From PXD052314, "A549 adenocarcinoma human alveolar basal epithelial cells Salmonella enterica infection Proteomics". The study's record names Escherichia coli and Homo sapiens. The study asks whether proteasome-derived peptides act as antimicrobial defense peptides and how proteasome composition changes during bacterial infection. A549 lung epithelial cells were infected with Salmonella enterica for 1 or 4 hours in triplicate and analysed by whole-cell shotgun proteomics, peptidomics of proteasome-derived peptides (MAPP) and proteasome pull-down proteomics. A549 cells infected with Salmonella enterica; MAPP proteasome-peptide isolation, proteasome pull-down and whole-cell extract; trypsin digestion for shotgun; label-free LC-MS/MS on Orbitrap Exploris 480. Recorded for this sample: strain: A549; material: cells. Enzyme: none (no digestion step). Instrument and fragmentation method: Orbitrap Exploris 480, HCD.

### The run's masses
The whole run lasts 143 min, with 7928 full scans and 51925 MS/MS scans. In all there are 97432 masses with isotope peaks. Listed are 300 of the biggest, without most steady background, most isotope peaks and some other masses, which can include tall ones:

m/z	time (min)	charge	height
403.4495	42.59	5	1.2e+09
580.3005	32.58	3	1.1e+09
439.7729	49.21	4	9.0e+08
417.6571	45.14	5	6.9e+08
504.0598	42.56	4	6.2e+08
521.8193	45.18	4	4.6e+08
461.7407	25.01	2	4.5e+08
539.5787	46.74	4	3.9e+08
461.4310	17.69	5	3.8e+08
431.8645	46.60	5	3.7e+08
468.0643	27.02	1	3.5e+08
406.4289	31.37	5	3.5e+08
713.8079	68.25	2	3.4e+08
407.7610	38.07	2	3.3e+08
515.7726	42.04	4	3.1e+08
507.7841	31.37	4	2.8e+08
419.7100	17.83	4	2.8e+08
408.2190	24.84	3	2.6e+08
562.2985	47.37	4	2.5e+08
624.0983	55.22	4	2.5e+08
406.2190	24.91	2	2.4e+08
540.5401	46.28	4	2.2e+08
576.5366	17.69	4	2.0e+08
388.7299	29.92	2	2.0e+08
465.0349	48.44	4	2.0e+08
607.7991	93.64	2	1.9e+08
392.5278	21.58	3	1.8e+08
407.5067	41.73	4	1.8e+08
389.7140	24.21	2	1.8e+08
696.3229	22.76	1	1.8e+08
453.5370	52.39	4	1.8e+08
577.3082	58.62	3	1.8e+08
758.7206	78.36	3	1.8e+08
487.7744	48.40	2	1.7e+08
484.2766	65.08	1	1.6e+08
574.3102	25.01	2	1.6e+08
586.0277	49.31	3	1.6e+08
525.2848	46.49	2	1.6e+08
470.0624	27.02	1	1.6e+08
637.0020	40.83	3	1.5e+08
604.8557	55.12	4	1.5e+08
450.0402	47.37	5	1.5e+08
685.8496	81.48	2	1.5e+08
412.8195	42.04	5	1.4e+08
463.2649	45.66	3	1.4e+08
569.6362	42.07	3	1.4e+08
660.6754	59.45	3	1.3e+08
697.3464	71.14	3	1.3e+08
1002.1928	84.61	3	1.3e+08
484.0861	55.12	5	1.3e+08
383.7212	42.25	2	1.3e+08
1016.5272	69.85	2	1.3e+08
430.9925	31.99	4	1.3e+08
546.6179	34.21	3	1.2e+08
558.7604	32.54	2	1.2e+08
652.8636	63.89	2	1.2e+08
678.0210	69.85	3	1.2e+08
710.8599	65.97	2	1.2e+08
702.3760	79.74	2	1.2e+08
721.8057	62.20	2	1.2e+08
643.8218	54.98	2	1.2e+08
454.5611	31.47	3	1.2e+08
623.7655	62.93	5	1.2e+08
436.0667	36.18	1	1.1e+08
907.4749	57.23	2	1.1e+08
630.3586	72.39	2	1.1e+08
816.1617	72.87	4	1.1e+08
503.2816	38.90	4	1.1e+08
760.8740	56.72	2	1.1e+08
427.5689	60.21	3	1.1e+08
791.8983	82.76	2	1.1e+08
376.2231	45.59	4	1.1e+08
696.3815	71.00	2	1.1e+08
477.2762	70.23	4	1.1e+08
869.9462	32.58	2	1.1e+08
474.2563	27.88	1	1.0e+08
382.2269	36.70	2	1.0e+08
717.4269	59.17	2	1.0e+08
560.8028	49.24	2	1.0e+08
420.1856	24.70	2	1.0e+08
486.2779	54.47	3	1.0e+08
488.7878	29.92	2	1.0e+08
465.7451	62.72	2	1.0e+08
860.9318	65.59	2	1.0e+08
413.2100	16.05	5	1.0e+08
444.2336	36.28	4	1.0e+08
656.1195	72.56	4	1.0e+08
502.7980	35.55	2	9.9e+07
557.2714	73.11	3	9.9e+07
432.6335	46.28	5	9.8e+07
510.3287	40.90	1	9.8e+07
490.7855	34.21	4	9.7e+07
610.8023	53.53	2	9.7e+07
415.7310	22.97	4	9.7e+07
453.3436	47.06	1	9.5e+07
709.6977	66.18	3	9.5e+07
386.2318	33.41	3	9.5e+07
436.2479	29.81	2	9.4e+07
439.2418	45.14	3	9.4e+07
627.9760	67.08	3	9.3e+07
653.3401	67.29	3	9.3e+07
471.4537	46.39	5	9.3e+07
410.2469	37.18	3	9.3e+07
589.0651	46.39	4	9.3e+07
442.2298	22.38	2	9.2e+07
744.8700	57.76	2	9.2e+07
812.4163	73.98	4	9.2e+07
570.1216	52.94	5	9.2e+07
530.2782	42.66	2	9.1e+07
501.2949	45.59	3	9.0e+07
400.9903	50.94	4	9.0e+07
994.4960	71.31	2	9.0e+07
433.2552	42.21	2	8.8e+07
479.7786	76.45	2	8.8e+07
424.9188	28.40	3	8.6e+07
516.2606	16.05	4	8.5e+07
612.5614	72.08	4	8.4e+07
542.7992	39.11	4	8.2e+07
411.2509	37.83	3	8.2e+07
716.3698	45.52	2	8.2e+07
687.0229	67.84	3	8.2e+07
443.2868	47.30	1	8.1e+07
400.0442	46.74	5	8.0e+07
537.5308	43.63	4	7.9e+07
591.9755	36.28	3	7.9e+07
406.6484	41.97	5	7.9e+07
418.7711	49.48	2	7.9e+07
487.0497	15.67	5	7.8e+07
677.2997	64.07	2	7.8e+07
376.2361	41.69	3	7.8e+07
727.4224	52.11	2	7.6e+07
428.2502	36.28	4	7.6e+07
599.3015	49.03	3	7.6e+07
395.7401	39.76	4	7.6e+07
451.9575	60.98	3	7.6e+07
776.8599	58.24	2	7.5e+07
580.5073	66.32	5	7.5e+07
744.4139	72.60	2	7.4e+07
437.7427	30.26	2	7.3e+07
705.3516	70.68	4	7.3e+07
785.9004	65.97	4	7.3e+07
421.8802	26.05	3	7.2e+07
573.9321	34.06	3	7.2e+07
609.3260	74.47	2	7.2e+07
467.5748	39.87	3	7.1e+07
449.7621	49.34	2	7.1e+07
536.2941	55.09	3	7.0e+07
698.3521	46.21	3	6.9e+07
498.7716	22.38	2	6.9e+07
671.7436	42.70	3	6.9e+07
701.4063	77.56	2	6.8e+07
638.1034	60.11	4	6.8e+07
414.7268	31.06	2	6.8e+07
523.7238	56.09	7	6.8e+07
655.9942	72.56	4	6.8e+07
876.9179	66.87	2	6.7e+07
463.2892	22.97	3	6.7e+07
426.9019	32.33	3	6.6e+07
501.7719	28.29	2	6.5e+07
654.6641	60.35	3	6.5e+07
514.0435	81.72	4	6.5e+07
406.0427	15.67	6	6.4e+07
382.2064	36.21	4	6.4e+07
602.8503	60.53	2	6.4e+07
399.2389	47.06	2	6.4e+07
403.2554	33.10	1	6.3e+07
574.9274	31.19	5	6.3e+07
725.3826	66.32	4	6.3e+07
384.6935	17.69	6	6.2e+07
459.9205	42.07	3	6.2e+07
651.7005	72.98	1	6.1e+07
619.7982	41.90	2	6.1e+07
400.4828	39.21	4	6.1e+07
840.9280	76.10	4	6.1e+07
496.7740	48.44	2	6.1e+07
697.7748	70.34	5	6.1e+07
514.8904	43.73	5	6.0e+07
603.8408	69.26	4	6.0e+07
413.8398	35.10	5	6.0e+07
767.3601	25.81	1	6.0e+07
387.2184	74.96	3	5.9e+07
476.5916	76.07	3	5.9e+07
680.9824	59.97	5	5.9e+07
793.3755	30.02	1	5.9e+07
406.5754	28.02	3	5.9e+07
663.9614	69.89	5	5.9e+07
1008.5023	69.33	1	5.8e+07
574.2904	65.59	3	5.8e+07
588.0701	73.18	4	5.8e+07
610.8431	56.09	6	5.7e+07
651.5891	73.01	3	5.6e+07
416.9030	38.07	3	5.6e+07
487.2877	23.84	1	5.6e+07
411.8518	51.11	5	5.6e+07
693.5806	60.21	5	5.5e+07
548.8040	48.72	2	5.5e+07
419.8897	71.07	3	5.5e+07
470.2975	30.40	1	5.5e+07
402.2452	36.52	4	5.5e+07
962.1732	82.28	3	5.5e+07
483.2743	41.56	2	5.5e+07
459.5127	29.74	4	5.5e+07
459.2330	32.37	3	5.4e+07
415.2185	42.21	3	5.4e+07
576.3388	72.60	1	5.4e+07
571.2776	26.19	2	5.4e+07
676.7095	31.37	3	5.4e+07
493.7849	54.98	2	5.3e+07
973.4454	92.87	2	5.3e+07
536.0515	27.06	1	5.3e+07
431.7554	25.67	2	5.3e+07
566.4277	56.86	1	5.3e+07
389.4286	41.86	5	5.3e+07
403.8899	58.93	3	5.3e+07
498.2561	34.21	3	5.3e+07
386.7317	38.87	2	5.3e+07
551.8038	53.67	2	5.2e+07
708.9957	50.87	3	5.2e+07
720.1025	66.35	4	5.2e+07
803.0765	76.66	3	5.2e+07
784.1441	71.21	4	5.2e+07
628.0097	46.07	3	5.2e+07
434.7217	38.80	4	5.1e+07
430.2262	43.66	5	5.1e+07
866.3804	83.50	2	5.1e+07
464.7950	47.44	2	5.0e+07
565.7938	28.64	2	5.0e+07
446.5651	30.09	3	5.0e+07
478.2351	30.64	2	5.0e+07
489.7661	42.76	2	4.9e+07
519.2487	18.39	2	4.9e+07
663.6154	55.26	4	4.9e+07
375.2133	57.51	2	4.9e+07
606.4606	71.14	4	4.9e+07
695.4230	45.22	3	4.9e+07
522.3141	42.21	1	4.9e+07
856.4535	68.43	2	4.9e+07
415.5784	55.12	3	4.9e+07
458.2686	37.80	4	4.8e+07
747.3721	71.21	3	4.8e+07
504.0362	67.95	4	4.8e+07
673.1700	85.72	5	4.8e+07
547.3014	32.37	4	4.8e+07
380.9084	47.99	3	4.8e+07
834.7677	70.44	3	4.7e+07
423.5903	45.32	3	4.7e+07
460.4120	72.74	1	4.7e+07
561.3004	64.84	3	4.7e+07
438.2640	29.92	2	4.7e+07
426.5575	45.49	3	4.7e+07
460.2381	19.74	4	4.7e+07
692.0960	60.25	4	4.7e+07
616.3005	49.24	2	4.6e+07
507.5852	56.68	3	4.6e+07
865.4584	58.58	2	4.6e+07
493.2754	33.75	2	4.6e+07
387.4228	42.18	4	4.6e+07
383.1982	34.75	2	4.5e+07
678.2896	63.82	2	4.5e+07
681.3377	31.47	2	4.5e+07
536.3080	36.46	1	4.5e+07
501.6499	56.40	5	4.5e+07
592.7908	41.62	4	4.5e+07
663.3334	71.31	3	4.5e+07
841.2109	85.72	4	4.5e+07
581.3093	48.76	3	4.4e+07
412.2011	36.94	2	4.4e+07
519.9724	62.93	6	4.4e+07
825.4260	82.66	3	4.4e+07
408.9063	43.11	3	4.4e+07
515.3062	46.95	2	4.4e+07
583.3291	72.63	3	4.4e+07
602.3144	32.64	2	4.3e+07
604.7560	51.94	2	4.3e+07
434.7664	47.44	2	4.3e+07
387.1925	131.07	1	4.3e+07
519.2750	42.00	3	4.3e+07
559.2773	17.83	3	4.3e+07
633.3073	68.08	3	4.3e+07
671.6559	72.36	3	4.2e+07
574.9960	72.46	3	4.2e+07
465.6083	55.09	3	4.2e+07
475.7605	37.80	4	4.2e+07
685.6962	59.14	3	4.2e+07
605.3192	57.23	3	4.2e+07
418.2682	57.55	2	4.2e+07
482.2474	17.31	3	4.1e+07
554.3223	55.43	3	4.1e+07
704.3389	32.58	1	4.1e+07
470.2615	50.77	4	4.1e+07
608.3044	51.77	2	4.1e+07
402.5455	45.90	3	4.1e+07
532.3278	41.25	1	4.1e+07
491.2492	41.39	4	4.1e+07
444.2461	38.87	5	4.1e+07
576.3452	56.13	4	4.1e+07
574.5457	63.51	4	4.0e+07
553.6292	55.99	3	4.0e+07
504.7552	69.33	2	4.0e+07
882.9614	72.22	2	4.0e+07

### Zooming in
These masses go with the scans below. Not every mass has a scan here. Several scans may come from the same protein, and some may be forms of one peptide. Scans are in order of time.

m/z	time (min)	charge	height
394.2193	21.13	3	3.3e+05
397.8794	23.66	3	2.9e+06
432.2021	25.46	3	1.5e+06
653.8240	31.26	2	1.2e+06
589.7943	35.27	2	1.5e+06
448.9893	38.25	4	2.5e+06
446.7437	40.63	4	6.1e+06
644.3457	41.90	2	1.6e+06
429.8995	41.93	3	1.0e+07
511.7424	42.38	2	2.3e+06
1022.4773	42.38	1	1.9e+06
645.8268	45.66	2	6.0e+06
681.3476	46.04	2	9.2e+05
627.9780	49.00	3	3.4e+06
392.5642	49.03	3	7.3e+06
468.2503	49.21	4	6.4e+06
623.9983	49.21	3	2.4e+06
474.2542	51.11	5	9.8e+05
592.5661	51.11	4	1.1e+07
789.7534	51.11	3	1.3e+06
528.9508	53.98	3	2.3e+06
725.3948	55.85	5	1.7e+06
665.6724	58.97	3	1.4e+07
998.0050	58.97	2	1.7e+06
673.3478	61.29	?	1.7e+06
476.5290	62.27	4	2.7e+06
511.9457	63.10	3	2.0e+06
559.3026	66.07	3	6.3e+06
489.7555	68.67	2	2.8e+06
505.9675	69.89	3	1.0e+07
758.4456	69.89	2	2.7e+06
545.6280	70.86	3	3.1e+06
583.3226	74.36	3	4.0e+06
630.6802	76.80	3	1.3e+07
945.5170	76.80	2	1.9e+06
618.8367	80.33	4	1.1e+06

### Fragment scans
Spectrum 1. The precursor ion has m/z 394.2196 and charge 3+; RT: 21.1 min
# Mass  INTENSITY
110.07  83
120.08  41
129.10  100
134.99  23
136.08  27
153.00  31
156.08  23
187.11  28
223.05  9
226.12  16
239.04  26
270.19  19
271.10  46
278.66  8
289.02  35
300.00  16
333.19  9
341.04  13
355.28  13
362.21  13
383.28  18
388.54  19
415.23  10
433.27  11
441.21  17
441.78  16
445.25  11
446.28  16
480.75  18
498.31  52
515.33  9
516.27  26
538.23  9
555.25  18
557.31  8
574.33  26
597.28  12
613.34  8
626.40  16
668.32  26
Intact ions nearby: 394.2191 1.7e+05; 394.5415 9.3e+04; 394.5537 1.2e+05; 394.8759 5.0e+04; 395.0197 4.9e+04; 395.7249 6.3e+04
Hits:
1. RIIDKNGIHD [high]
From: Proteasome subunit beta type-2 (PSMB2, P49721)
Assigned peaks: {"imm. H": 110.07, "b2": 270.19, "y2": 271.10, "a3": 355.28, "b6-NH3++": 362.21, "b3": 383.28, "prec-NH3+++": 388.54, "y4": 441.21, "b4": 498.31, "y5-NH3": 538.23, "y5": 555.25, "b5": 626.40}

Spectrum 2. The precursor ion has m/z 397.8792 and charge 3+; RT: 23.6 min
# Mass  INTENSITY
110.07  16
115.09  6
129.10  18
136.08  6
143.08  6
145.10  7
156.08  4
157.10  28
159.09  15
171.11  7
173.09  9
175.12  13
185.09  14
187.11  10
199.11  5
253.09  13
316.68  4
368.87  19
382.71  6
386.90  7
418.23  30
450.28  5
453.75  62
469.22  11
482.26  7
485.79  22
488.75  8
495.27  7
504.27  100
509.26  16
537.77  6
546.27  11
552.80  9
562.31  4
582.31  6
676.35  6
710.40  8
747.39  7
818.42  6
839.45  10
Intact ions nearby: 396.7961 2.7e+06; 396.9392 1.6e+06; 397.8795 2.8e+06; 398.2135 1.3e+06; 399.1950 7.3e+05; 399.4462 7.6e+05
Hits:
1. SPTAAANFTRR [high]
From: Proteasome subunit beta type-2 (PSMB2, P49721)
Assigned peaks: {"int. AA-CO": 115.09, "int. AA": 143.08, "int. TA-CO": 145.10, "a2": 157.10, "int. PT-CO": 171.11, "int. TA": 173.09, "y1": 175.12, "b2": 185.09, "int. PT": 199.11, "y10+++": 368.87, "y6++": 382.71, "y7++": 418.23, "y8++": 453.75, "y9-H2O++": 495.27, "y9++": 504.27, "b10++": 509.26, "y10++": 552.80, "y4-NH3": 562.31, "y5-NH3": 676.35, "y6-NH3": 747.39, "y7-NH3": 818.42}

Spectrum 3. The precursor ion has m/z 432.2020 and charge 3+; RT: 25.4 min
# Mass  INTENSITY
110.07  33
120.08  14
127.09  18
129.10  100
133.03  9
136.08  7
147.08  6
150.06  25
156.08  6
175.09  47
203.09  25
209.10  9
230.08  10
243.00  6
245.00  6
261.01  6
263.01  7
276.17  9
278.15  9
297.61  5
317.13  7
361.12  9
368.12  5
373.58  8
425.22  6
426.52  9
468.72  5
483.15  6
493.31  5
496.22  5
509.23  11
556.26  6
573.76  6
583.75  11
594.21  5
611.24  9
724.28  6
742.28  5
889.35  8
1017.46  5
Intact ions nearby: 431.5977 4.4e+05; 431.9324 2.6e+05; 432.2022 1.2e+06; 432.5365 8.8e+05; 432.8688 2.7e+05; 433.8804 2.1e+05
Hits:
1. KDDHDKMFKM [high]
From: Proteasome subunit beta type-2 (PSMB2, P49721)
Assigned peaks: {"imm. H": 110.07, "imm. F": 120.08, "y1": 150.06, "y2": 278.15, "b5-NH3++": 297.61, "int. DDH": 368.12, "y3": 425.22, "prec-NH3+++": 426.52, "y7++": 468.72, "int. DDHD": 483.15, "b4": 496.22, "b8++": 509.23, "y4": 556.26, "y9++": 583.75, "b5-NH3": 594.21, "b5": 611.24, "b8": 1017.46}

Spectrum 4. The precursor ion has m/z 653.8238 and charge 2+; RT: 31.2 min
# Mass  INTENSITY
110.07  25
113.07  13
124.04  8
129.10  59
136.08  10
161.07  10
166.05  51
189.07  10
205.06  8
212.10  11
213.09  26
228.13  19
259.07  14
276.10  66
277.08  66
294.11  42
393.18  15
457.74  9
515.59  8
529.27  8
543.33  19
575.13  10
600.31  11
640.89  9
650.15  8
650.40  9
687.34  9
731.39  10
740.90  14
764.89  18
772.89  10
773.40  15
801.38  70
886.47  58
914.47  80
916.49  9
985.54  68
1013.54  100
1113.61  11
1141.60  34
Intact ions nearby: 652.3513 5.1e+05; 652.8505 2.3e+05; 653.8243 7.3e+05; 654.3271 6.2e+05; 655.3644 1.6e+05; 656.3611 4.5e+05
Hits:
1. SDRVAASNIVQM[Oxidation] [high]
From: Proteasome subunit beta type-2 (PSMB2, P49721)
Assigned peaks: {"y1": 166.05, "int. NI": 228.13, "y2-H2O": 276.10, "y2-NH3": 277.08, "y2": 294.11, "y3": 393.18, "b9++": 457.74, "b5": 529.27, "b6": 600.31, "b7": 687.34, "a8": 773.40, "b8": 801.38, "a9": 886.47, "b9": 914.47, "a10": 985.54, "b10": 1013.54, "a11": 1113.61, "b11": 1141.60}

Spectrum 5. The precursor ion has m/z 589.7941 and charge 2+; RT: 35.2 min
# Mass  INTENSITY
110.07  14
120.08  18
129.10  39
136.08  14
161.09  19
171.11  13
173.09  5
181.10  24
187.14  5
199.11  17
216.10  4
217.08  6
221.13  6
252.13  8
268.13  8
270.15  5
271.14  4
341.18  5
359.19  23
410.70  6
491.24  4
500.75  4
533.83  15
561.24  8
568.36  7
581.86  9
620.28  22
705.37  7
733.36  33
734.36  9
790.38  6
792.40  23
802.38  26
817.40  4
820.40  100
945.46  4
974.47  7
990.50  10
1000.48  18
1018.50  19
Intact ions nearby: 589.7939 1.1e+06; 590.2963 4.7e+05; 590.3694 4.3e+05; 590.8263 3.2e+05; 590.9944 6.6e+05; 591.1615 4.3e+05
Hits:
1. RNGYELSPTAA [high]
From: Proteasome subunit beta type-2 (PSMB2, P49721)
Assigned peaks: {"imm. Y": 136.08, "y2": 161.09, "int. PT-CO": 171.11, "int. TA": 173.09, "int. PT-H2O": 181.10, "int. PT": 199.11, "int. PTA-H2O": 252.13, "int. PTA": 270.15, "y4-H2O": 341.18, "y4": 359.19, "b7++": 410.70, "b4": 491.24, "b9-H2O++": 500.75, "b5": 620.28, "a6": 705.37, "b6": 733.36, "a7": 792.40, "b7-H2O": 802.38, "b7": 820.40, "a9": 990.50, "b9-H2O": 1000.48, "b9": 1018.50}

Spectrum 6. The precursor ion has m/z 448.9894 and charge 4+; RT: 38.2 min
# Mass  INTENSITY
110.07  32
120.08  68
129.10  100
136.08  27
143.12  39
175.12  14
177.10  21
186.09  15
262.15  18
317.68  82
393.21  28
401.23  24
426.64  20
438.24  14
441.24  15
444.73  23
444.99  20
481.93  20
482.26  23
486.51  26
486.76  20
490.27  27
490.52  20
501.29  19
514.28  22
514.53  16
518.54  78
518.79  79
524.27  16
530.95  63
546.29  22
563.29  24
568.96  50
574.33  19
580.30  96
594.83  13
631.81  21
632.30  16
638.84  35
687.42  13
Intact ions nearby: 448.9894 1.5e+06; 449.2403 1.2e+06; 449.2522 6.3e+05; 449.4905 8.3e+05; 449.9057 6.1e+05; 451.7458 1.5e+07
Hits:
1. ANFTRRNLADCLRSR [fairly high]
From: Proteasome subunit beta type-2 (PSMB2, P49721)
Assigned peaks: {"imm. F": 120.08, "y1": 175.12, "b2": 186.09, "y2": 262.15, "y5++": 317.68, "y3-NH3": 401.23, "prec-NH3++++": 444.73, "prec-NH3++++ 13C": 444.99, "y9++": 524.27, "b10++": 580.30, "b11++": 631.81}

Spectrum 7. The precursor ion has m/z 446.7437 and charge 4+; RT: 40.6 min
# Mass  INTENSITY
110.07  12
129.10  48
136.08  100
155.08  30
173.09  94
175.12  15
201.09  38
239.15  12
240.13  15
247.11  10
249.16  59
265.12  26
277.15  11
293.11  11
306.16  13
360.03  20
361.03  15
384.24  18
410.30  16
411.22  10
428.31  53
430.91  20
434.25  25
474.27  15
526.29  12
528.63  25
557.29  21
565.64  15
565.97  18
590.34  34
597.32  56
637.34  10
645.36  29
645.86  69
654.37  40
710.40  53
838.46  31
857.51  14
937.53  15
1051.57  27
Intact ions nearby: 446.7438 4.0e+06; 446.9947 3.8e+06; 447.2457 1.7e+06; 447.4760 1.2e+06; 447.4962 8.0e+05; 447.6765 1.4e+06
Hits:
1. AEYIQKNVQLYKMR [high]
From: Proteasome subunit beta type-2 (PSMB2, P49721)
Assigned peaks: {"imm. Y": 136.08, "a2": 173.09, "y1": 175.12, "b2": 201.09, "int. YI-CO": 249.16, "int. EY-CO": 265.12, "int. YI": 277.15, "int. EY": 293.11, "y2": 306.16, "y6-NH3++": 411.22, "y3": 434.25, "y11+++": 474.27, "y8++": 526.29, "y12+++": 528.63, "y9++": 590.34, "y4": 597.32, "y10-NH3++": 645.86, "y10++": 654.37, "y5": 710.40, "y6": 838.46, "y7": 937.53, "y8": 1051.57}

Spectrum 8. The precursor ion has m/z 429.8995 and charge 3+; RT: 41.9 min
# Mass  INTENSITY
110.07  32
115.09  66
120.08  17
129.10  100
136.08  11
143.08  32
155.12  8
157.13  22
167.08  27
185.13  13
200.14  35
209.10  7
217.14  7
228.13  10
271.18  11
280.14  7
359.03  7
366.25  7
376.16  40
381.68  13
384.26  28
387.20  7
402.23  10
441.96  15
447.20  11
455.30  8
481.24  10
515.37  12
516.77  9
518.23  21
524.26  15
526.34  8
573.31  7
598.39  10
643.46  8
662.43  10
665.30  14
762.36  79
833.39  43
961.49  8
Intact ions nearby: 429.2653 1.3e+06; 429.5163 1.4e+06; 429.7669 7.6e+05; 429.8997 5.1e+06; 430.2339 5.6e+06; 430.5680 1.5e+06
Hits:
1. AALAKAPFAAHGY [high]
From: Proteasome subunit beta type-2 (PSMB2, P49721)
Assigned peaks: {"imm. H": 110.07, "a2": 115.09, "imm. F": 120.08, "imm. Y": 136.08, "b2": 143.08, "int. AL-CO": 157.13, "int. AL": 185.13, "int. AK": 200.14, "int. AH": 209.10, "int. AKA": 271.18, "int. AAH": 280.14, "y3": 376.16, "y7++": 381.68, "int. ALAK": 384.26, "int. APFA": 387.20, "y4": 447.20, "b5": 455.30, "y9++": 481.24, "y10++": 516.77, "y5": 518.23, "int. PFAAH": 524.26, "b6": 526.34, "y11++": 573.31, "y6": 665.30, "y7": 762.36, "y8": 833.39, "y9": 961.49}

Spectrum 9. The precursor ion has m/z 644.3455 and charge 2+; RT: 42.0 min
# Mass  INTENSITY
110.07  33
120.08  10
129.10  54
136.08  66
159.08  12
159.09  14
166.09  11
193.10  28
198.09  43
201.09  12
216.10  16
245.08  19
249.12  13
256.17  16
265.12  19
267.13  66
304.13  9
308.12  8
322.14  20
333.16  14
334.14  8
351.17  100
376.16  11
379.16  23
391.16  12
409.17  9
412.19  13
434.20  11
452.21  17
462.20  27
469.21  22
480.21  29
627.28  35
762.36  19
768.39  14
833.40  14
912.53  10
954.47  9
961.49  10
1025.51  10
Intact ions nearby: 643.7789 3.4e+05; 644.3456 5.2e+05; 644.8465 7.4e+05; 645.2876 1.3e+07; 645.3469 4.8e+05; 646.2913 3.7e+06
Same neutral mass as scan 8, at another charge and at about the same time. The peaks in common include scan 8's y3, y7, y8 and y9.
Hits:
1. AALAKAPFAAHGY [high]
From: Proteasome subunit beta type-2 (PSMB2, P49721)
Assigned peaks: {"imm. H": 110.07, "imm. F": 120.08, "imm. Y": 136.08, "b3": 256.17, "y6++": 333.16, "y3": 376.16, "y7": 762.36, "y8": 833.40, "b10": 912.53, "y9": 961.49}

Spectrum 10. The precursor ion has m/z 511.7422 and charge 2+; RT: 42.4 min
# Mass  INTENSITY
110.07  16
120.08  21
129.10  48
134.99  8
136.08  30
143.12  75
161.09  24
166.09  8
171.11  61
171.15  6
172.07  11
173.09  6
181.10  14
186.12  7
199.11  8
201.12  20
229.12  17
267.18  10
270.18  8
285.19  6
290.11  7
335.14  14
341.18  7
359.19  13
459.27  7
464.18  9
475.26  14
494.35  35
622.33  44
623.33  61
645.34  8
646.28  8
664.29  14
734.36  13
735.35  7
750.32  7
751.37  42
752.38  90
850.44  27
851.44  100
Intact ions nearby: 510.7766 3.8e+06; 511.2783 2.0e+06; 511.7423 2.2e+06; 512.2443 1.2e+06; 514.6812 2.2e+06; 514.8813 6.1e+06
Relative to scan 5, the neutral mass is about 156.10 Da lighter. Recurring here: that scan's y2 and y4. Moved by the same mass: that scan's b4 to 335.14 (b3 here), b5 to 464.18 (b4 here), b7 to 664.29 (b6 here).
Hits:
1. NGYELSPTAA [fairly high]
From: Proteasome subunit beta type-2 (PSMB2, P49721)
Assigned peaks: {"imm. Y": 136.08, "y2": 161.09, "b2": 172.07, "b3": 335.14, "y4-H2O": 341.18, "y4": 359.19, "b4": 464.18, "b6": 664.29}
Apparently also in the isolation window: AVVEFSRNV/2 at m/z 510.78, with b2 171.11, b3 270.18, y4 475.26, y5 622.33, y6 751.37, y7 850.44

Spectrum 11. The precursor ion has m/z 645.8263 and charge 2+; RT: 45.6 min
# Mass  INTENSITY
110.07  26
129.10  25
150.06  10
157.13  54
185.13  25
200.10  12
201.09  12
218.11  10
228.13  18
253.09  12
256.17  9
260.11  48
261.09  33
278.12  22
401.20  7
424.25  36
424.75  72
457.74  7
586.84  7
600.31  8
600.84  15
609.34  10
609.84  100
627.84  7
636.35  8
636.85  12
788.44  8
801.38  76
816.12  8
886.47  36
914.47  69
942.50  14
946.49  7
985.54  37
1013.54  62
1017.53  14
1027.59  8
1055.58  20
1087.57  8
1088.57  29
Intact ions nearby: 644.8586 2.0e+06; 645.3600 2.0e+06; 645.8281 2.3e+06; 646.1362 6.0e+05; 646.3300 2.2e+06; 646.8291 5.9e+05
Against scan 4, this peptide measures about 16.00 Da lighter. Recurring here: scan 4's b6, b8, b9, b9++ and b10. Moved by the same mass: scan 4's y1 to 150.06, y2 to 278.12.
Hits:
1. SDRVAASNIVQM [high]
From: Proteasome subunit beta type-2 (PSMB2, P49721)
Assigned peaks: {"y1": 150.06, "y2-H2O": 260.11, "y2-NH3": 261.09, "y2": 278.12, "b8++": 401.20, "b9++": 457.74, "b6": 600.31, "b8": 801.38, "a9": 886.47, "b9": 914.47, "a10": 985.54, "b10": 1013.54}

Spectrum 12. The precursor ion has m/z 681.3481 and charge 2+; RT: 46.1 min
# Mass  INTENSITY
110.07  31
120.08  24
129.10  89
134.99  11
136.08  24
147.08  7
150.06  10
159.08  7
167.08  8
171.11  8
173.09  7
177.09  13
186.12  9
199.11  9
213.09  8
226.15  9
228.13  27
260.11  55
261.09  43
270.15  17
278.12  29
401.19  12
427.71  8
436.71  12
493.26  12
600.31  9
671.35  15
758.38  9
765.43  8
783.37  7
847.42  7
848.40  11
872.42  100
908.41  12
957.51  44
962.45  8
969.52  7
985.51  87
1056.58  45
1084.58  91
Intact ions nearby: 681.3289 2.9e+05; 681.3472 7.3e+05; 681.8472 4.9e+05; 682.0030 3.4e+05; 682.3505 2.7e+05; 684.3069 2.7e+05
Relative to scan 11, this peptide measures about 71.04 Da heavier. Shared peaks include that scan's y1 and y2. Moved by the same mass, divided by the ion's charge: scan 11's b6 to 671.35 (b7 here), b8 to 872.42 (b9 here), b8++ to 436.71 (b9++ here), b9 to 985.51 (b10 here), b9++ to 493.26 (b10++ here).
Hits:
1. ASDRVAASNIVQM [high]
From: Proteasome subunit beta type-2 (PSMB2, P49721)
Assigned peaks: {"y1": 150.06, "b2": 159.08, "int. VA": 171.11, "int. NI": 228.13, "y2-H2O": 260.11, "y2-NH3": 261.09, "y2": 278.12, "b9-H2O++": 427.71, "b9++": 436.71, "b10++": 493.26, "b6": 600.31, "b7": 671.35, "b8": 758.38, "b9": 872.42, "a10": 957.51, "b10": 985.51, "a11": 1056.58, "b11": 1084.58}

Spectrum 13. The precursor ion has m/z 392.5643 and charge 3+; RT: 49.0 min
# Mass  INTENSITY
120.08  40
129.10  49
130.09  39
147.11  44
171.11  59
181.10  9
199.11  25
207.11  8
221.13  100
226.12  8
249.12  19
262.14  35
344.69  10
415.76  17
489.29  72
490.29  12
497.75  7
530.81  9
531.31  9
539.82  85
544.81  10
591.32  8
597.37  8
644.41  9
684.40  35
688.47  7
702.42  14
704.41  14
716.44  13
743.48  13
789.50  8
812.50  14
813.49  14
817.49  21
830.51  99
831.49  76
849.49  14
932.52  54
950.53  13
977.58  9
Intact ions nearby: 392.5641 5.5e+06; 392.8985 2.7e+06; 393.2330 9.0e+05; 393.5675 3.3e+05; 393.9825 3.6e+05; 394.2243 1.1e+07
Hits:
1. PTFSVRIIDK [high]
From: Proteasome subunit beta type-2 (PSMB2, P49721)
Assigned peaks: {"imm. F": 120.08, "y1-H2O": 129.10, "y1-NH3": 130.09, "y1": 147.11, "a2": 171.11, "b2-H2O": 181.10, "b2": 199.11, "int. TF-CO": 221.13, "int. TF": 249.12, "y2": 262.14, "b6++": 344.69, "y7++": 415.76, "y8++": 489.29, "y9-H2O++": 530.81, "y9-H2O++ 13C": 531.31, "y9++": 539.82, "y5": 644.41, "y6": 743.48, "y7-H2O": 812.50, "y7-NH3": 813.49, "y7": 830.51, "y8": 977.58}

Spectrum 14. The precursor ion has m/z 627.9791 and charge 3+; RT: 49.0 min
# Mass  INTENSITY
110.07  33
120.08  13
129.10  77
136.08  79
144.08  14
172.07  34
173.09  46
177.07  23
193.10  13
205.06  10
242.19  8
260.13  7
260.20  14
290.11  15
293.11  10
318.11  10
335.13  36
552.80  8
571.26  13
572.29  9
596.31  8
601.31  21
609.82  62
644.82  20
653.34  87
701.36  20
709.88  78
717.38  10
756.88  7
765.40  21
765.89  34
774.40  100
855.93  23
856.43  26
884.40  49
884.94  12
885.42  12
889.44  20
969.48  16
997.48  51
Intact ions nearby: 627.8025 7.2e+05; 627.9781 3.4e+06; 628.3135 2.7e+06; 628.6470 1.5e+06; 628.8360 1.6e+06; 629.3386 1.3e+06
Hits:
1. NGYELSPTAAANFTRRN [fairly high]
From: Proteasome subunit beta type-2 (PSMB2, P49721)
Assigned peaks: {"imm. F": 120.08, "imm. Y": 136.08, "a2": 144.08, "b2": 172.07, "int. TA": 173.09, "int. YE": 293.11, "b3-NH3": 318.11, "b3": 335.13, "y11-NH3++": 601.31, "y11++": 609.82, "y12-NH3++": 644.82, "y12++": 653.34, "y13-NH3++": 701.36, "y13++": 709.88, "y14-H2O++": 765.40, "y14-NH3++": 765.89, "y14++": 774.40, "y15++": 855.93, "y15++ 13C": 856.43}

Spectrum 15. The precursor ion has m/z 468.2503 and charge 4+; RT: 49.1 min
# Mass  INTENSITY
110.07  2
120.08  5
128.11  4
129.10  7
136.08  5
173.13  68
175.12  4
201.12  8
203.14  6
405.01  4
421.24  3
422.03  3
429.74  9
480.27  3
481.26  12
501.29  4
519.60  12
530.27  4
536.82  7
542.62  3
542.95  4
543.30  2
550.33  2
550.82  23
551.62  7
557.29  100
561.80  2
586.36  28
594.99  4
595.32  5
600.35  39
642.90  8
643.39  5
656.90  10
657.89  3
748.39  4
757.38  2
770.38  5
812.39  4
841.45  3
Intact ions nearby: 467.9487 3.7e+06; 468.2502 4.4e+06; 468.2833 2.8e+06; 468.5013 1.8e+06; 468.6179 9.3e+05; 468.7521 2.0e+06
Hits:
1. SILDRYYTPTISRER [high]
From: Proteasome subunit beta type-2 (PSMB2, P49721)
Assigned peaks: {"imm. Y": 136.08, "a2": 173.13, "y1": 175.12, "b2": 201.12, "y7-NH3++": 421.24, "y7++": 429.74, "y8++": 480.27, "y11+++": 481.26, "y12+++": 519.60, "y4-NH3": 530.27, "y13+++": 557.29, "y9++": 561.80, "y14+++": 594.99, "y14+++ 13C": 595.32, "y12-NH3++": 770.38, "y7-NH3": 841.45}

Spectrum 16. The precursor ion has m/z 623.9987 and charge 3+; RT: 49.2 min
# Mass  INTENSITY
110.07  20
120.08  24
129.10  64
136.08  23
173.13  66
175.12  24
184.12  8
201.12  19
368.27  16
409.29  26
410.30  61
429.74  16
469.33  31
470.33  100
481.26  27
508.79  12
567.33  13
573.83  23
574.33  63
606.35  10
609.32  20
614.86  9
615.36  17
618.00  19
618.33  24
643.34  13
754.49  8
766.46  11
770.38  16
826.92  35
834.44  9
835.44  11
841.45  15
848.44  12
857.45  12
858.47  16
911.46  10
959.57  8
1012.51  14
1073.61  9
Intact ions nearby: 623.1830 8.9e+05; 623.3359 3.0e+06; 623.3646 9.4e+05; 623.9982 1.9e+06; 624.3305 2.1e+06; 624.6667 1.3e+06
The same neutral mass as scan 15, at another charge and at about the same time. Shared peaks include that scan's b2, y1 and y7++.
Hits:
1. SILDRYYTPTISRER [fairly high]
From: Proteasome subunit beta type-2 (PSMB2, P49721)
Assigned peaks: {"imm. Y": 136.08, "a2": 173.13, "y1": 175.12, "b2": 201.12, "y7++": 429.74, "b5-H2O": 567.33, "prec-H2O+++": 618.00, "prec-NH3+++": 618.33, "y10++": 643.34, "y12-NH3++": 770.38, "y13-NH3++": 826.92, "y13++": 835.44, "y7-NH3": 841.45, "b14++": 848.44, "b7": 911.46, "b8": 1012.51}

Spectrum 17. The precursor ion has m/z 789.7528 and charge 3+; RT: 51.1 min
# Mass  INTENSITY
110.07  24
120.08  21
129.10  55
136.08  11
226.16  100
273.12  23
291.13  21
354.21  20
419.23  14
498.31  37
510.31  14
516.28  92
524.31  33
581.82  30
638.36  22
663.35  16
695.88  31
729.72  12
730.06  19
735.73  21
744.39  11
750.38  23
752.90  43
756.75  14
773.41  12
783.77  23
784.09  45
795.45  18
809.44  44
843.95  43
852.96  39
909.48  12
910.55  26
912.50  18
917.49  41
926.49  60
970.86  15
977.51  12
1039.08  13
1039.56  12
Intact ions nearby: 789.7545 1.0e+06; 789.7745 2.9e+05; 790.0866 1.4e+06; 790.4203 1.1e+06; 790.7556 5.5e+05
Hits:
1. RIIDKNGIHDLDNISFPKQGS [high]
From: Proteasome subunit beta type-2 (PSMB2, P49721)
Assigned peaks: {"imm. H": 110.07, "imm. F": 120.08, "int. PK": 226.16, "y3-H2O": 273.12, "y3": 291.13, "int. PKQ": 354.21, "y4": 419.23, "b4": 498.31, "y5": 516.28, "b9++": 524.31, "b10++": 581.82, "b11++": 638.36, "y6": 663.35, "b12++": 695.88, "b13-NH3++": 744.39, "y7": 750.38, "b13++": 752.90, "b14++": 809.44, "b15-H2O++": 843.95, "b15++": 852.96, "b8": 910.55, "b16-H2O++": 917.49, "b16++": 926.49, "y9": 977.51}

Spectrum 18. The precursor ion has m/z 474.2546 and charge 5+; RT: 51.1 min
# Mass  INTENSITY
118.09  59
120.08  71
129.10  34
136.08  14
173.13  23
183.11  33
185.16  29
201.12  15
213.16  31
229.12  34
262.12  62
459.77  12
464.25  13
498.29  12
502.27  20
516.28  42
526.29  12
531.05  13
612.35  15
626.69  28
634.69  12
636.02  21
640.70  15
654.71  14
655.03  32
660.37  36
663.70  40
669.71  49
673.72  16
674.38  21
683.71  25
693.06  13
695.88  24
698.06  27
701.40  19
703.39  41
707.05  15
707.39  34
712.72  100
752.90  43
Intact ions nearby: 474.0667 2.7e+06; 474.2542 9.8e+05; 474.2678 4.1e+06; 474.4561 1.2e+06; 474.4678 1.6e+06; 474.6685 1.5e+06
Same neutral mass as scan 17, in a different charge state and at about the same time. The peaks in common include that scan's b12++, b13++ and y5.
Hits:
1. RIIDKNGIHDLDNISFPKQGS [low]
From: Proteasome subunit beta type-2 (PSMB2, P49721), if the peptide is right
Assigned peaks: {"imm. F": 120.08, "b12+++": 464.25, "b13+++": 502.27, "y5": 516.28, "b12++": 695.88, "b13++": 752.90}

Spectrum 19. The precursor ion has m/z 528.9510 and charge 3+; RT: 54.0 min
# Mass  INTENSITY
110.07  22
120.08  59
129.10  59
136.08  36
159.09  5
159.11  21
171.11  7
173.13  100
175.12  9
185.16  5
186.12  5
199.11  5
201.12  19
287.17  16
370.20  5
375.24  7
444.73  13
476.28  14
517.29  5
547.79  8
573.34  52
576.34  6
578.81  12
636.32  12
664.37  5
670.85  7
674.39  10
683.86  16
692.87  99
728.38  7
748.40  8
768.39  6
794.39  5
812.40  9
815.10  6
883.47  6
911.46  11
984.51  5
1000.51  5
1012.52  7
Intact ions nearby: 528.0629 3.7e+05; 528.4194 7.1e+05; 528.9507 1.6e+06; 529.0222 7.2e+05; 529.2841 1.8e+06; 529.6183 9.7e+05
Relative to scan 15, the neutral mass is about 285.14 Da lighter. Shared peaks include scan 15's b2 and y1. Shifted by that mass, divided by the ion's charge: scan 15's y7++ to 287.17 (y5++ here).
Hits:
1. SILDRYYTPTISR [high]
From: Proteasome subunit beta type-2 (PSMB2, P49721)
Assigned peaks: {"imm. Y": 136.08, "int. TP-CO": 171.11, "a2": 173.13, "y1": 175.12, "int. TP": 199.11, "b2": 201.12, "y5++": 287.17, "y3": 375.24, "y4": 476.28, "y5": 573.34, "y9++": 578.81, "y10++": 636.32, "y6": 674.39, "y11-H2O++": 683.86, "y11++": 692.87, "b6": 748.40, "a7": 883.47, "b7": 911.46, "a8": 984.51, "y8": 1000.51, "b8": 1012.52}

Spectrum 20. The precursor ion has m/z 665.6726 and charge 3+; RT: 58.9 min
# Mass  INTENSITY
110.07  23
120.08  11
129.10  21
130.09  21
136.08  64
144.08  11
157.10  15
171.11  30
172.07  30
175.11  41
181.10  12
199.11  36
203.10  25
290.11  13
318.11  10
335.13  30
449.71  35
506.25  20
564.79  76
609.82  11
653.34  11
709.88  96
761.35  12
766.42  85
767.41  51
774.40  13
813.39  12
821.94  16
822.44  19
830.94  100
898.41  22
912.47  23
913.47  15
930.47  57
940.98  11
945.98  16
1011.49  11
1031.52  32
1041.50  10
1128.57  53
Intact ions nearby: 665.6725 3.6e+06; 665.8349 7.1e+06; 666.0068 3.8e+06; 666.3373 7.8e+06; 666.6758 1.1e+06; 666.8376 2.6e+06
Against scan 14, the neutral mass is about 113.08 Da heavier. Shared peaks include scan 14's b2 and b3. Shifted by that mass, divided by the ion's charge: that scan's y12++ to 709.88 (y13++ here), y13++ to 766.42 (y14++ here), y14++ to 830.94 (y15++ here), y15++ to 912.47 (y16++ here).
Hits:
1. NGYELSPTAAANFTRRNL [fairly high]
From: Proteasome subunit beta type-2 (PSMB2, P49721)
Assigned peaks: {"imm. F": 120.08, "imm. Y": 136.08, "a2": 144.08, "int. PT-CO": 171.11, "b2": 172.07, "int. PT-H2O": 181.10, "int. PT": 199.11, "b3-NH3": 318.11, "b3": 335.13, "y13++": 709.88, "b7": 761.35, "y14++": 766.42, "y15-H2O++": 821.94, "y15-H2O++ 13C": 822.44, "y15++": 830.94, "y16++": 912.47, "y17++": 940.98}

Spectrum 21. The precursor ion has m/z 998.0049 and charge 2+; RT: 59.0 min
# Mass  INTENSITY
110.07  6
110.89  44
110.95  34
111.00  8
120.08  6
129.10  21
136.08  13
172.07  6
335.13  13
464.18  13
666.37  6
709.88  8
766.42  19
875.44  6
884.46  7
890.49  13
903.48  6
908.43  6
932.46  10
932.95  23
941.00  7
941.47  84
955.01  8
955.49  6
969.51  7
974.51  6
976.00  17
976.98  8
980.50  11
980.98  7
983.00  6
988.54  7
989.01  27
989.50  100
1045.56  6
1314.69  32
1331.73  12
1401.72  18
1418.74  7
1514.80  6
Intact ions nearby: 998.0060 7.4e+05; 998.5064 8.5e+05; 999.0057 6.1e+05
The same neutral mass as scan 20, at another charge and at about the same time. The peaks in common include that scan's b2, b3, y13++, y14++ and y17++.
Hits:
1. NGYELSPTAAANFTRRNL [fairly high]
From: Proteasome subunit beta type-2 (PSMB2, P49721)
Assigned peaks: {"imm. F": 120.08, "imm. Y": 136.08, "b2": 172.07, "b3": 335.13, "b4": 464.18, "y12++": 666.37, "y13++": 709.88, "y14++": 766.42, "b16++": 875.44, "y7-NH3": 903.48, "b17++": 932.46, "y17++": 941.00, "y8-NH3": 974.51, "prec-H2O++": 989.01, "prec-NH3++": 989.50, "y9-NH3": 1045.56, "y12-NH3": 1314.69, "y12": 1331.73, "y13-NH3": 1401.72, "y14-NH3": 1514.80}

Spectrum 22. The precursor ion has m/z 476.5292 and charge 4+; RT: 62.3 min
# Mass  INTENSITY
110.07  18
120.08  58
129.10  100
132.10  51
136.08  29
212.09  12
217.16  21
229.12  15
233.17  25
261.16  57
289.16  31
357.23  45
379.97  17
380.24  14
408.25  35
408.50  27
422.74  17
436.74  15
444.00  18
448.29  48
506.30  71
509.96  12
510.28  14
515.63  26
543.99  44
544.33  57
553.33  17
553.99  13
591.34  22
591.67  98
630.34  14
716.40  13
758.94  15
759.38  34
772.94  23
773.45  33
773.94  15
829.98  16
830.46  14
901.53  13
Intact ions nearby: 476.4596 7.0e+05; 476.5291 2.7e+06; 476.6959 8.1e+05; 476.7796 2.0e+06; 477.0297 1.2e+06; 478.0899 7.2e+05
Hits:
1. RKCLEELQKRFILNL [high]
From: Proteasome subunit beta type-2 (PSMB2, P49721)
Assigned peaks: {"imm. F": 120.08, "y1": 132.10, "y2-NH3": 229.12, "b7++": 436.74, "b12+++": 515.63, "b13+++": 553.33, "b14+++": 591.34, "b5": 630.34, "b11++": 716.40, "b6": 759.38, "b12++": 772.94, "b12++ 13C": 773.45}

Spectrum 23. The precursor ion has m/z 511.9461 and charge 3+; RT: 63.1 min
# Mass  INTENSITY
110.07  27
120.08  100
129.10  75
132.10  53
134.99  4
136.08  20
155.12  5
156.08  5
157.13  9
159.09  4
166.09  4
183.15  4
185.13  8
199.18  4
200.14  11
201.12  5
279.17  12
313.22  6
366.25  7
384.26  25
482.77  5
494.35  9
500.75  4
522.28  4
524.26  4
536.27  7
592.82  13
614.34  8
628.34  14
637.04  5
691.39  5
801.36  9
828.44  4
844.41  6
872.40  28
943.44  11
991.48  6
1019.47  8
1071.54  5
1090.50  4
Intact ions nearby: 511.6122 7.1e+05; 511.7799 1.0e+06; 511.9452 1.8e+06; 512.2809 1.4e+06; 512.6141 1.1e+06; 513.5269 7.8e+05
Hits:
1. LAKAPFAAHGYGAFL [high]
From: Proteasome subunit beta type-2 (PSMB2, P49721)
Assigned peaks: {"imm. H": 110.07, "imm. F": 120.08, "y1": 132.10, "imm. Y": 136.08, "a2": 157.13, "b2": 185.13, "int. AK": 200.14, "y2": 279.17, "b3": 313.22, "b4-H2O": 366.25, "b4": 384.26, "b10++": 482.77, "int. PFAAH": 524.26, "b12++": 592.82, "b13++": 628.34}

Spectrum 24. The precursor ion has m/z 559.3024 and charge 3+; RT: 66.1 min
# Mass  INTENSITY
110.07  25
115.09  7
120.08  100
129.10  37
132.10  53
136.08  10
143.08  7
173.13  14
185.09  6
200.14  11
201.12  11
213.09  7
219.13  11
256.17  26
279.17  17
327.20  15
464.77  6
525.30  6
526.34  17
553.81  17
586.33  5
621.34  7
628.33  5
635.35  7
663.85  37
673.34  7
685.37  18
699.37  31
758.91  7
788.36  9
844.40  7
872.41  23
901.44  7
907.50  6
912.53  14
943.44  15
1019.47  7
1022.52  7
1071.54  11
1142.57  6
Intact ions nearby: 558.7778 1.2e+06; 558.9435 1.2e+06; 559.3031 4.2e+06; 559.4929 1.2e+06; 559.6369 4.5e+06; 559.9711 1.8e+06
Against scan 23, this peptide measures about 142.07 Da heavier. The peaks in common include that scan's y1 and y2. Moved by the same mass, divided by the ion's charge: scan 23's b2 to 327.20 (b4 here), b4 to 526.34 (b6 here), b10++ to 553.81 (b12++ here), b12++ to 663.85 (b14++ here), b13++ to 699.37 (b15++ here).
Hits:
1. AALAKAPFAAHGYGAFL [high]
From: Proteasome subunit beta type-2 (PSMB2, P49721)
Assigned peaks: {"imm. H": 110.07, "a2": 115.09, "imm. F": 120.08, "y1": 132.10, "imm. Y": 136.08, "b2": 143.08, "int. AK": 200.14, "b3": 256.17, "y2": 279.17, "b4": 327.20, "b11++": 525.30, "b6": 526.34, "b12++": 553.81, "b14++": 663.85, "b15++": 699.37, "b10": 912.53}

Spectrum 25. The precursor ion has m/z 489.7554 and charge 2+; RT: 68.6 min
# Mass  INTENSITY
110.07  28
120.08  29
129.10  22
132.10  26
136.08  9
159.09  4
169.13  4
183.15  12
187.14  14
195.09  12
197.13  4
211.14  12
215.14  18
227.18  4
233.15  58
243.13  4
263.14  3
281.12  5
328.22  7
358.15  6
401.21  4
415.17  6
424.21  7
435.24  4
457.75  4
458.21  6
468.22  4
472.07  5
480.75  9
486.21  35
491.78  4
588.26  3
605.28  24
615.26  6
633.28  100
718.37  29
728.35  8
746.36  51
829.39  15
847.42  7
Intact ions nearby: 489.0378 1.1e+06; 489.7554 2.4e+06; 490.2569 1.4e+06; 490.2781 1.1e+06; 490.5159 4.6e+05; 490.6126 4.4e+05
Hits:
1. HGYGAFLTL [high]
From: Proteasome subunit beta type-2 (PSMB2, P49721)
Assigned peaks: {"imm. H": 110.07, "imm. F": 120.08, "y1": 132.10, "imm. Y": 136.08, "b2": 195.09, "y2-H2O": 215.14, "y2": 233.15, "y3-H2O": 328.22, "b3": 358.15, "b4": 415.17, "b8++": 424.21, "prec-H2O++": 480.75, "b5": 486.21, "a6": 605.28, "b6-H2O": 615.26, "b6": 633.28, "a7": 718.37, "b7-H2O": 728.35, "b7": 746.36, "b8-H2O": 829.39, "b8": 847.42}

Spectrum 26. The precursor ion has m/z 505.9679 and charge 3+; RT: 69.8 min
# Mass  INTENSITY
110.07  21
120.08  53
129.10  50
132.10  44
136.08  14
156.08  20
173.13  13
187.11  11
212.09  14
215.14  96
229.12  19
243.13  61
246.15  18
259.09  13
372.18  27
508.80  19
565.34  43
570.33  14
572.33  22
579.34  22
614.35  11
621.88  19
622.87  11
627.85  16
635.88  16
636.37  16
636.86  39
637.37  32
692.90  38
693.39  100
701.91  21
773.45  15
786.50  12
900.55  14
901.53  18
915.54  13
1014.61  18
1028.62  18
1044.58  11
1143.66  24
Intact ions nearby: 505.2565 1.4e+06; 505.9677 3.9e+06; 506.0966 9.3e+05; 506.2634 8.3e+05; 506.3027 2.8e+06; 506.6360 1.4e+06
Compared with scan 22, this peptide measures about 387.21 Da lighter. The peaks in common include that scan's y1. Moved by the same mass, divided by the ion's charge: scan 22's b5 to 243.13 (b2 here), b6 to 372.18 (b3 here), b12++ to 579.34 (b9++ here).
Hits:
1. LEELQKRFILNL [high]
From: Proteasome subunit beta type-2 (PSMB2, P49721)
Assigned peaks: {"imm. F": 120.08, "y1": 132.10, "a2": 215.14, "y2-NH3": 229.12, "b2": 243.13, "y2": 246.15, "int. EE": 259.09, "b3": 372.18, "b9-H2O++": 570.33, "b9++": 579.34, "b10++": 635.88, "b11++": 692.90, "y11-NH3++": 693.39, "y11++": 701.91, "y8-NH3": 1014.61, "b8": 1044.58}

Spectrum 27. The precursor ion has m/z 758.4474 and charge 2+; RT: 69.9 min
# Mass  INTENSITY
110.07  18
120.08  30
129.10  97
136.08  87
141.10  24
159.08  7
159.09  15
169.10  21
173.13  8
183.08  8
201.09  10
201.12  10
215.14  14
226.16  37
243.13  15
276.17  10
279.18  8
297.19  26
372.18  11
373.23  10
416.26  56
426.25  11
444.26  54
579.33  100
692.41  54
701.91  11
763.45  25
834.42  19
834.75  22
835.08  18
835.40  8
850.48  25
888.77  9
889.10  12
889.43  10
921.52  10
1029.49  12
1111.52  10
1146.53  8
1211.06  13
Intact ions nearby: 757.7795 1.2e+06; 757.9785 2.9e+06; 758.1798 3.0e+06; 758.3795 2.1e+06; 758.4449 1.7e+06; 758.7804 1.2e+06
Hits:
1. LEELQKRFILNL [low]
From: Proteasome subunit beta type-2 (PSMB2, P49721), if the peptide is right
Assigned peaks: {"imm. F": 120.08, "a2": 215.14, "b2": 243.13, "b3": 372.18, "b9++": 579.33, "y11++": 701.91}

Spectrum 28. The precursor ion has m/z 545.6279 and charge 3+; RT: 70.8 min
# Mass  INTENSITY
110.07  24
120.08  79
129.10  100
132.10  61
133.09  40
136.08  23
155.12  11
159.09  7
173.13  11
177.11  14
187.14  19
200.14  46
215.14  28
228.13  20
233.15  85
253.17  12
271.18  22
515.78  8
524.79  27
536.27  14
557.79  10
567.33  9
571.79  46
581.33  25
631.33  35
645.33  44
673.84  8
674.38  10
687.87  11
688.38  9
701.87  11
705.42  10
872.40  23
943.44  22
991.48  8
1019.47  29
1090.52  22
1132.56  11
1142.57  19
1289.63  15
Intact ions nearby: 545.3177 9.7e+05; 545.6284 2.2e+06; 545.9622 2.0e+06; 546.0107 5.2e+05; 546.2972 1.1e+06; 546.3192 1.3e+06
Relative to scan 25, this peptide measures about 656.37 Da heavier. The peaks in common include that scan's y1 and y2. Moved by the same mass: scan 25's b5 to 1142.57 (b12 here), b6 to 1289.63 (b13 here).
Hits:
1. AKAPFAAHGYGAFLTL [fairly high]
From: Proteasome subunit beta type-2 (PSMB2, P49721)
Assigned peaks: {"imm. H": 110.07, "imm. F": 120.08, "y1": 132.10, "imm. Y": 136.08, "b2": 200.14, "y2-H2O": 215.14, "y2": 233.15, "b3-H2O": 253.17, "b3": 271.18, "b11++": 536.27, "b12++": 571.79, "b13++": 645.33, "b14++": 701.87, "b12": 1142.57, "b13": 1289.63}

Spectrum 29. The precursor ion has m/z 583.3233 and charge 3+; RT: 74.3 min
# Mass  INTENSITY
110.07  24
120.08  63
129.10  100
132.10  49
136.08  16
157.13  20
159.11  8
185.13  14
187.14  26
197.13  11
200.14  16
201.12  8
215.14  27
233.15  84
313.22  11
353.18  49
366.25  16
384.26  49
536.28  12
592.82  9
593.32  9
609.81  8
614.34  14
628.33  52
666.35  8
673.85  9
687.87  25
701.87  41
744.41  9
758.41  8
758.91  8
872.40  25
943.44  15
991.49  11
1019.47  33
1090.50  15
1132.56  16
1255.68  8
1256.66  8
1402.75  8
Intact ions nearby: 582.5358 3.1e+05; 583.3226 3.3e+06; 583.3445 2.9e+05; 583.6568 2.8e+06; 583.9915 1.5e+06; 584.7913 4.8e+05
Against scan 28, this peptide measures about 113.09 Da heavier. Recurring here: scan 28's y1 and y2. Shifted by that mass, divided by the ion's charge: that scan's b2 to 313.22 (b3 here), b3 to 384.26 (b4 here), b11++ to 592.82 (b12++ here), b12++ to 628.33 (b13++ here), b13++ to 701.87 (b14++ here).
Hits:
1. LAKAPFAAHGYGAFLTL [high]
From: Proteasome subunit beta type-2 (PSMB2, P49721)
Assigned peaks: {"imm. H": 110.07, "imm. F": 120.08, "y1": 132.10, "imm. Y": 136.08, "a2": 157.13, "b2": 185.13, "int. AK": 200.14, "y2-H2O": 215.14, "y2": 233.15, "b3": 313.22, "b4-H2O": 366.25, "b4": 384.26, "b12++": 592.82, "b12++ 13C": 593.32, "b13++": 628.33, "y13-H2O++": 673.85, "b14++": 701.87, "b15++": 758.41, "b15++ 13C": 758.91}

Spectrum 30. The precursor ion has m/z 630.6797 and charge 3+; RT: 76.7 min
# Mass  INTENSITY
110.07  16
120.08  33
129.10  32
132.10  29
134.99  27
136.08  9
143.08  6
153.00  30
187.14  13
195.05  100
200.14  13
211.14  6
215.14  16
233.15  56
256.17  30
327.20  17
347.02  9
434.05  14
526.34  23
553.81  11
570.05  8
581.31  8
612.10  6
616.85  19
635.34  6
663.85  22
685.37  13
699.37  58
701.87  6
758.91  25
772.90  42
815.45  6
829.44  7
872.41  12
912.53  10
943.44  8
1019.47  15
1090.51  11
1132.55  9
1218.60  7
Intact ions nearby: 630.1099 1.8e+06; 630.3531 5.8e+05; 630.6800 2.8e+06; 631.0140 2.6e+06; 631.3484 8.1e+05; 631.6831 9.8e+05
Compared with scan 29, this peptide measures about 142.07 Da heavier. Recurring here: that scan's y1 and y2. Moved by the same mass, divided by the ion's charge: scan 29's b2 to 327.20 (b4 here), b4 to 526.34 (b6 here), b12++ to 663.85 (b14++ here), b13++ to 699.37 (b15++ here), b14++ to 772.90 (b16++ here).
Hits:
1. AALAKAPFAAHGYGAFLTL [high]
From: Proteasome subunit beta type-2 (PSMB2, P49721)
Assigned peaks: {"imm. H": 110.07, "imm. F": 120.08, "y1": 132.10, "imm. Y": 136.08, "b2": 143.08, "int. AK": 200.14, "y2-H2O": 215.14, "y2": 233.15, "b3": 256.17, "b4": 327.20, "b6": 526.34, "b12++": 553.81, "b13++": 635.34, "b14++": 663.85, "b15++": 699.37, "b16++": 772.90, "b17++": 829.44, "b10": 912.53}

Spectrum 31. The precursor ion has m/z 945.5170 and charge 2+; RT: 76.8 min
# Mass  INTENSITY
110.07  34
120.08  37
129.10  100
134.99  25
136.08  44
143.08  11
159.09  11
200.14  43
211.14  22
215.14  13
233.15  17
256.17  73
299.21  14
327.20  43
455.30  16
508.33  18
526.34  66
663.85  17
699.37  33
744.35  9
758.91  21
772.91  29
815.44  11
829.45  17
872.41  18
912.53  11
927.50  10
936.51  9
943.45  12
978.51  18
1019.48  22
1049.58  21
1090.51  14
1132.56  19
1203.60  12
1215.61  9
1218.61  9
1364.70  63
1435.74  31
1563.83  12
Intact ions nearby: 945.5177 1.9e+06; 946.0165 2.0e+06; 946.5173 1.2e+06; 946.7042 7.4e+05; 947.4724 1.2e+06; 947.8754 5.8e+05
The same neutral mass as scan 30, at another charge and at about the same time. The peaks in common include that scan's b4, b6, b10, b14++, b15++, b16++, b17++ and y2.
Hits:
1. AALAKAPFAAHGYGAFLTL [high]
From: Proteasome subunit beta type-2 (PSMB2, P49721)
Assigned peaks: {"imm. H": 110.07, "imm. F": 120.08, "imm. Y": 136.08, "b2": 143.08, "int. AK": 200.14, "y2-H2O": 215.14, "y2": 233.15, "b3": 256.17, "a4": 299.21, "b4": 327.20, "b5": 455.30, "b6-H2O": 508.33, "b6": 526.34, "b14++": 663.85, "b15++": 699.37, "b16++": 772.91, "b17++": 829.45, "b10": 912.53, "prec-H2O++": 936.51, "y9": 978.51, "y13": 1364.70, "y14": 1435.74, "y15": 1563.83}

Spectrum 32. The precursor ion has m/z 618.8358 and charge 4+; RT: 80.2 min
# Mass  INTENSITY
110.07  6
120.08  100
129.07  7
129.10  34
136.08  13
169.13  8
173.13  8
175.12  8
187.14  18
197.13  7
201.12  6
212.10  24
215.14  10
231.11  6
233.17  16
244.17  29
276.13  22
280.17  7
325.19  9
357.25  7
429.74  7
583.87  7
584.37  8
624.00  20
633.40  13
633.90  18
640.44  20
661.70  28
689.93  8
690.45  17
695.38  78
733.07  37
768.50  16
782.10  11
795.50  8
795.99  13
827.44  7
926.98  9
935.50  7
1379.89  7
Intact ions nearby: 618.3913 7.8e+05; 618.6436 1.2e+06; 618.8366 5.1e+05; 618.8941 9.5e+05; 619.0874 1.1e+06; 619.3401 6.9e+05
Hits:
1. GAFLTLSILDRYYTPTISRER [fairly high]
From: Proteasome subunit beta type-2 (PSMB2, P49721)
Assigned peaks: {"imm. F": 120.08, "b2": 129.07, "imm. Y": 136.08, "int. LS-CO": 173.13, "y1": 175.12, "int. LT-CO": 187.14, "int. LT-H2O": 197.13, "int. LS": 201.12, "int. LT": 215.14, "b3": 276.13, "y7++": 429.74, "y15+++": 624.00, "y16+++": 661.70, "y17+++": 695.38, "y18+++": 733.07, "y19+++": 782.10, "y15-NH3++": 926.98, "y15++": 935.50}

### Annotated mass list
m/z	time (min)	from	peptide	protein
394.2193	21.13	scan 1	RIIDKNGIHD	PSMB2
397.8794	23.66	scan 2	SPTAAANFTRR	PSMB2
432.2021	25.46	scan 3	KDDHDKMFKM	PSMB2
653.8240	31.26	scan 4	SDRVAASNIVQM[Oxidation]	PSMB2
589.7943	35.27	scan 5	RNGYELSPTAA	PSMB2
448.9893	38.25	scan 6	ANFTRRNLADCLRSR	PSMB2
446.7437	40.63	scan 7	AEYIQKNVQLYKMR	PSMB2
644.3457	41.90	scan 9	AALAKAPFAAHGY	PSMB2
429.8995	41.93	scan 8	AALAKAPFAAHGY	PSMB2
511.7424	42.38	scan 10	NGYELSPTAA	PSMB2
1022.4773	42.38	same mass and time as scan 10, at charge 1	NGYELSPTAA	PSMB2
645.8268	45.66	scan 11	SDRVAASNIVQM	PSMB2
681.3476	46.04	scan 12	ASDRVAASNIVQM	PSMB2
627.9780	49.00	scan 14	NGYELSPTAAANFTRRN	PSMB2
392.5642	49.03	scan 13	PTFSVRIIDK	PSMB2
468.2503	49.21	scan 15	SILDRYYTPTISRER	PSMB2
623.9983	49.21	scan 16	SILDRYYTPTISRER	PSMB2
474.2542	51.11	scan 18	RIIDKNGIHDLDNISFPKQGS (uncertain)	PSMB2, if the peptide is right
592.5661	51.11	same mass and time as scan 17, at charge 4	RIIDKNGIHDLDNISFPKQGS	PSMB2
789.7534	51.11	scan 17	RIIDKNGIHDLDNISFPKQGS	PSMB2
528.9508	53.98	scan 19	SILDRYYTPTISR	PSMB2
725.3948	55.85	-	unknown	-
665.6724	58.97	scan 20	NGYELSPTAAANFTRRNL	PSMB2
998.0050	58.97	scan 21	NGYELSPTAAANFTRRNL	PSMB2
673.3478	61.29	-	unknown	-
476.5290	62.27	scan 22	RKCLEELQKRFILNL	PSMB2
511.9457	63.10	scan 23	LAKAPFAAHGYGAFL	PSMB2
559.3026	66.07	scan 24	AALAKAPFAAHGYGAFL	PSMB2
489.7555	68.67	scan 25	HGYGAFLTL	PSMB2
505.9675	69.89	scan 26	LEELQKRFILNL	PSMB2
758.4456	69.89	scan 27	LEELQKRFILNL (only a guess)	PSMB2, if the peptide is right
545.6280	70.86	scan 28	AKAPFAAHGYGAFLTL	PSMB2
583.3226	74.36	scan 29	LAKAPFAAHGYGAFLTL	PSMB2
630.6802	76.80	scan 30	AALAKAPFAAHGYGAFLTL	PSMB2
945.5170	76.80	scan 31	AALAKAPFAAHGYGAFLTL	PSMB2
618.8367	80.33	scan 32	GAFLTLSILDRYYTPTISRER	PSMB2

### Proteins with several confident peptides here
- Scans 1, 2, 3, 4, 5, 6, 7, 8, 9, 10, 11, 12, 13, 14, 15, 16, 17, 19, 20, 21, 22, 23, 24, 25, 26, 28, 29, 30, 31 and 32: 25 peptides of Proteasome subunit beta type-2 (PSMB2, P49721). These scans cover residues 16-38, 57-95, 122-155 and 161-201 of its 201 residues. Scans 18 and 27 may belong here too.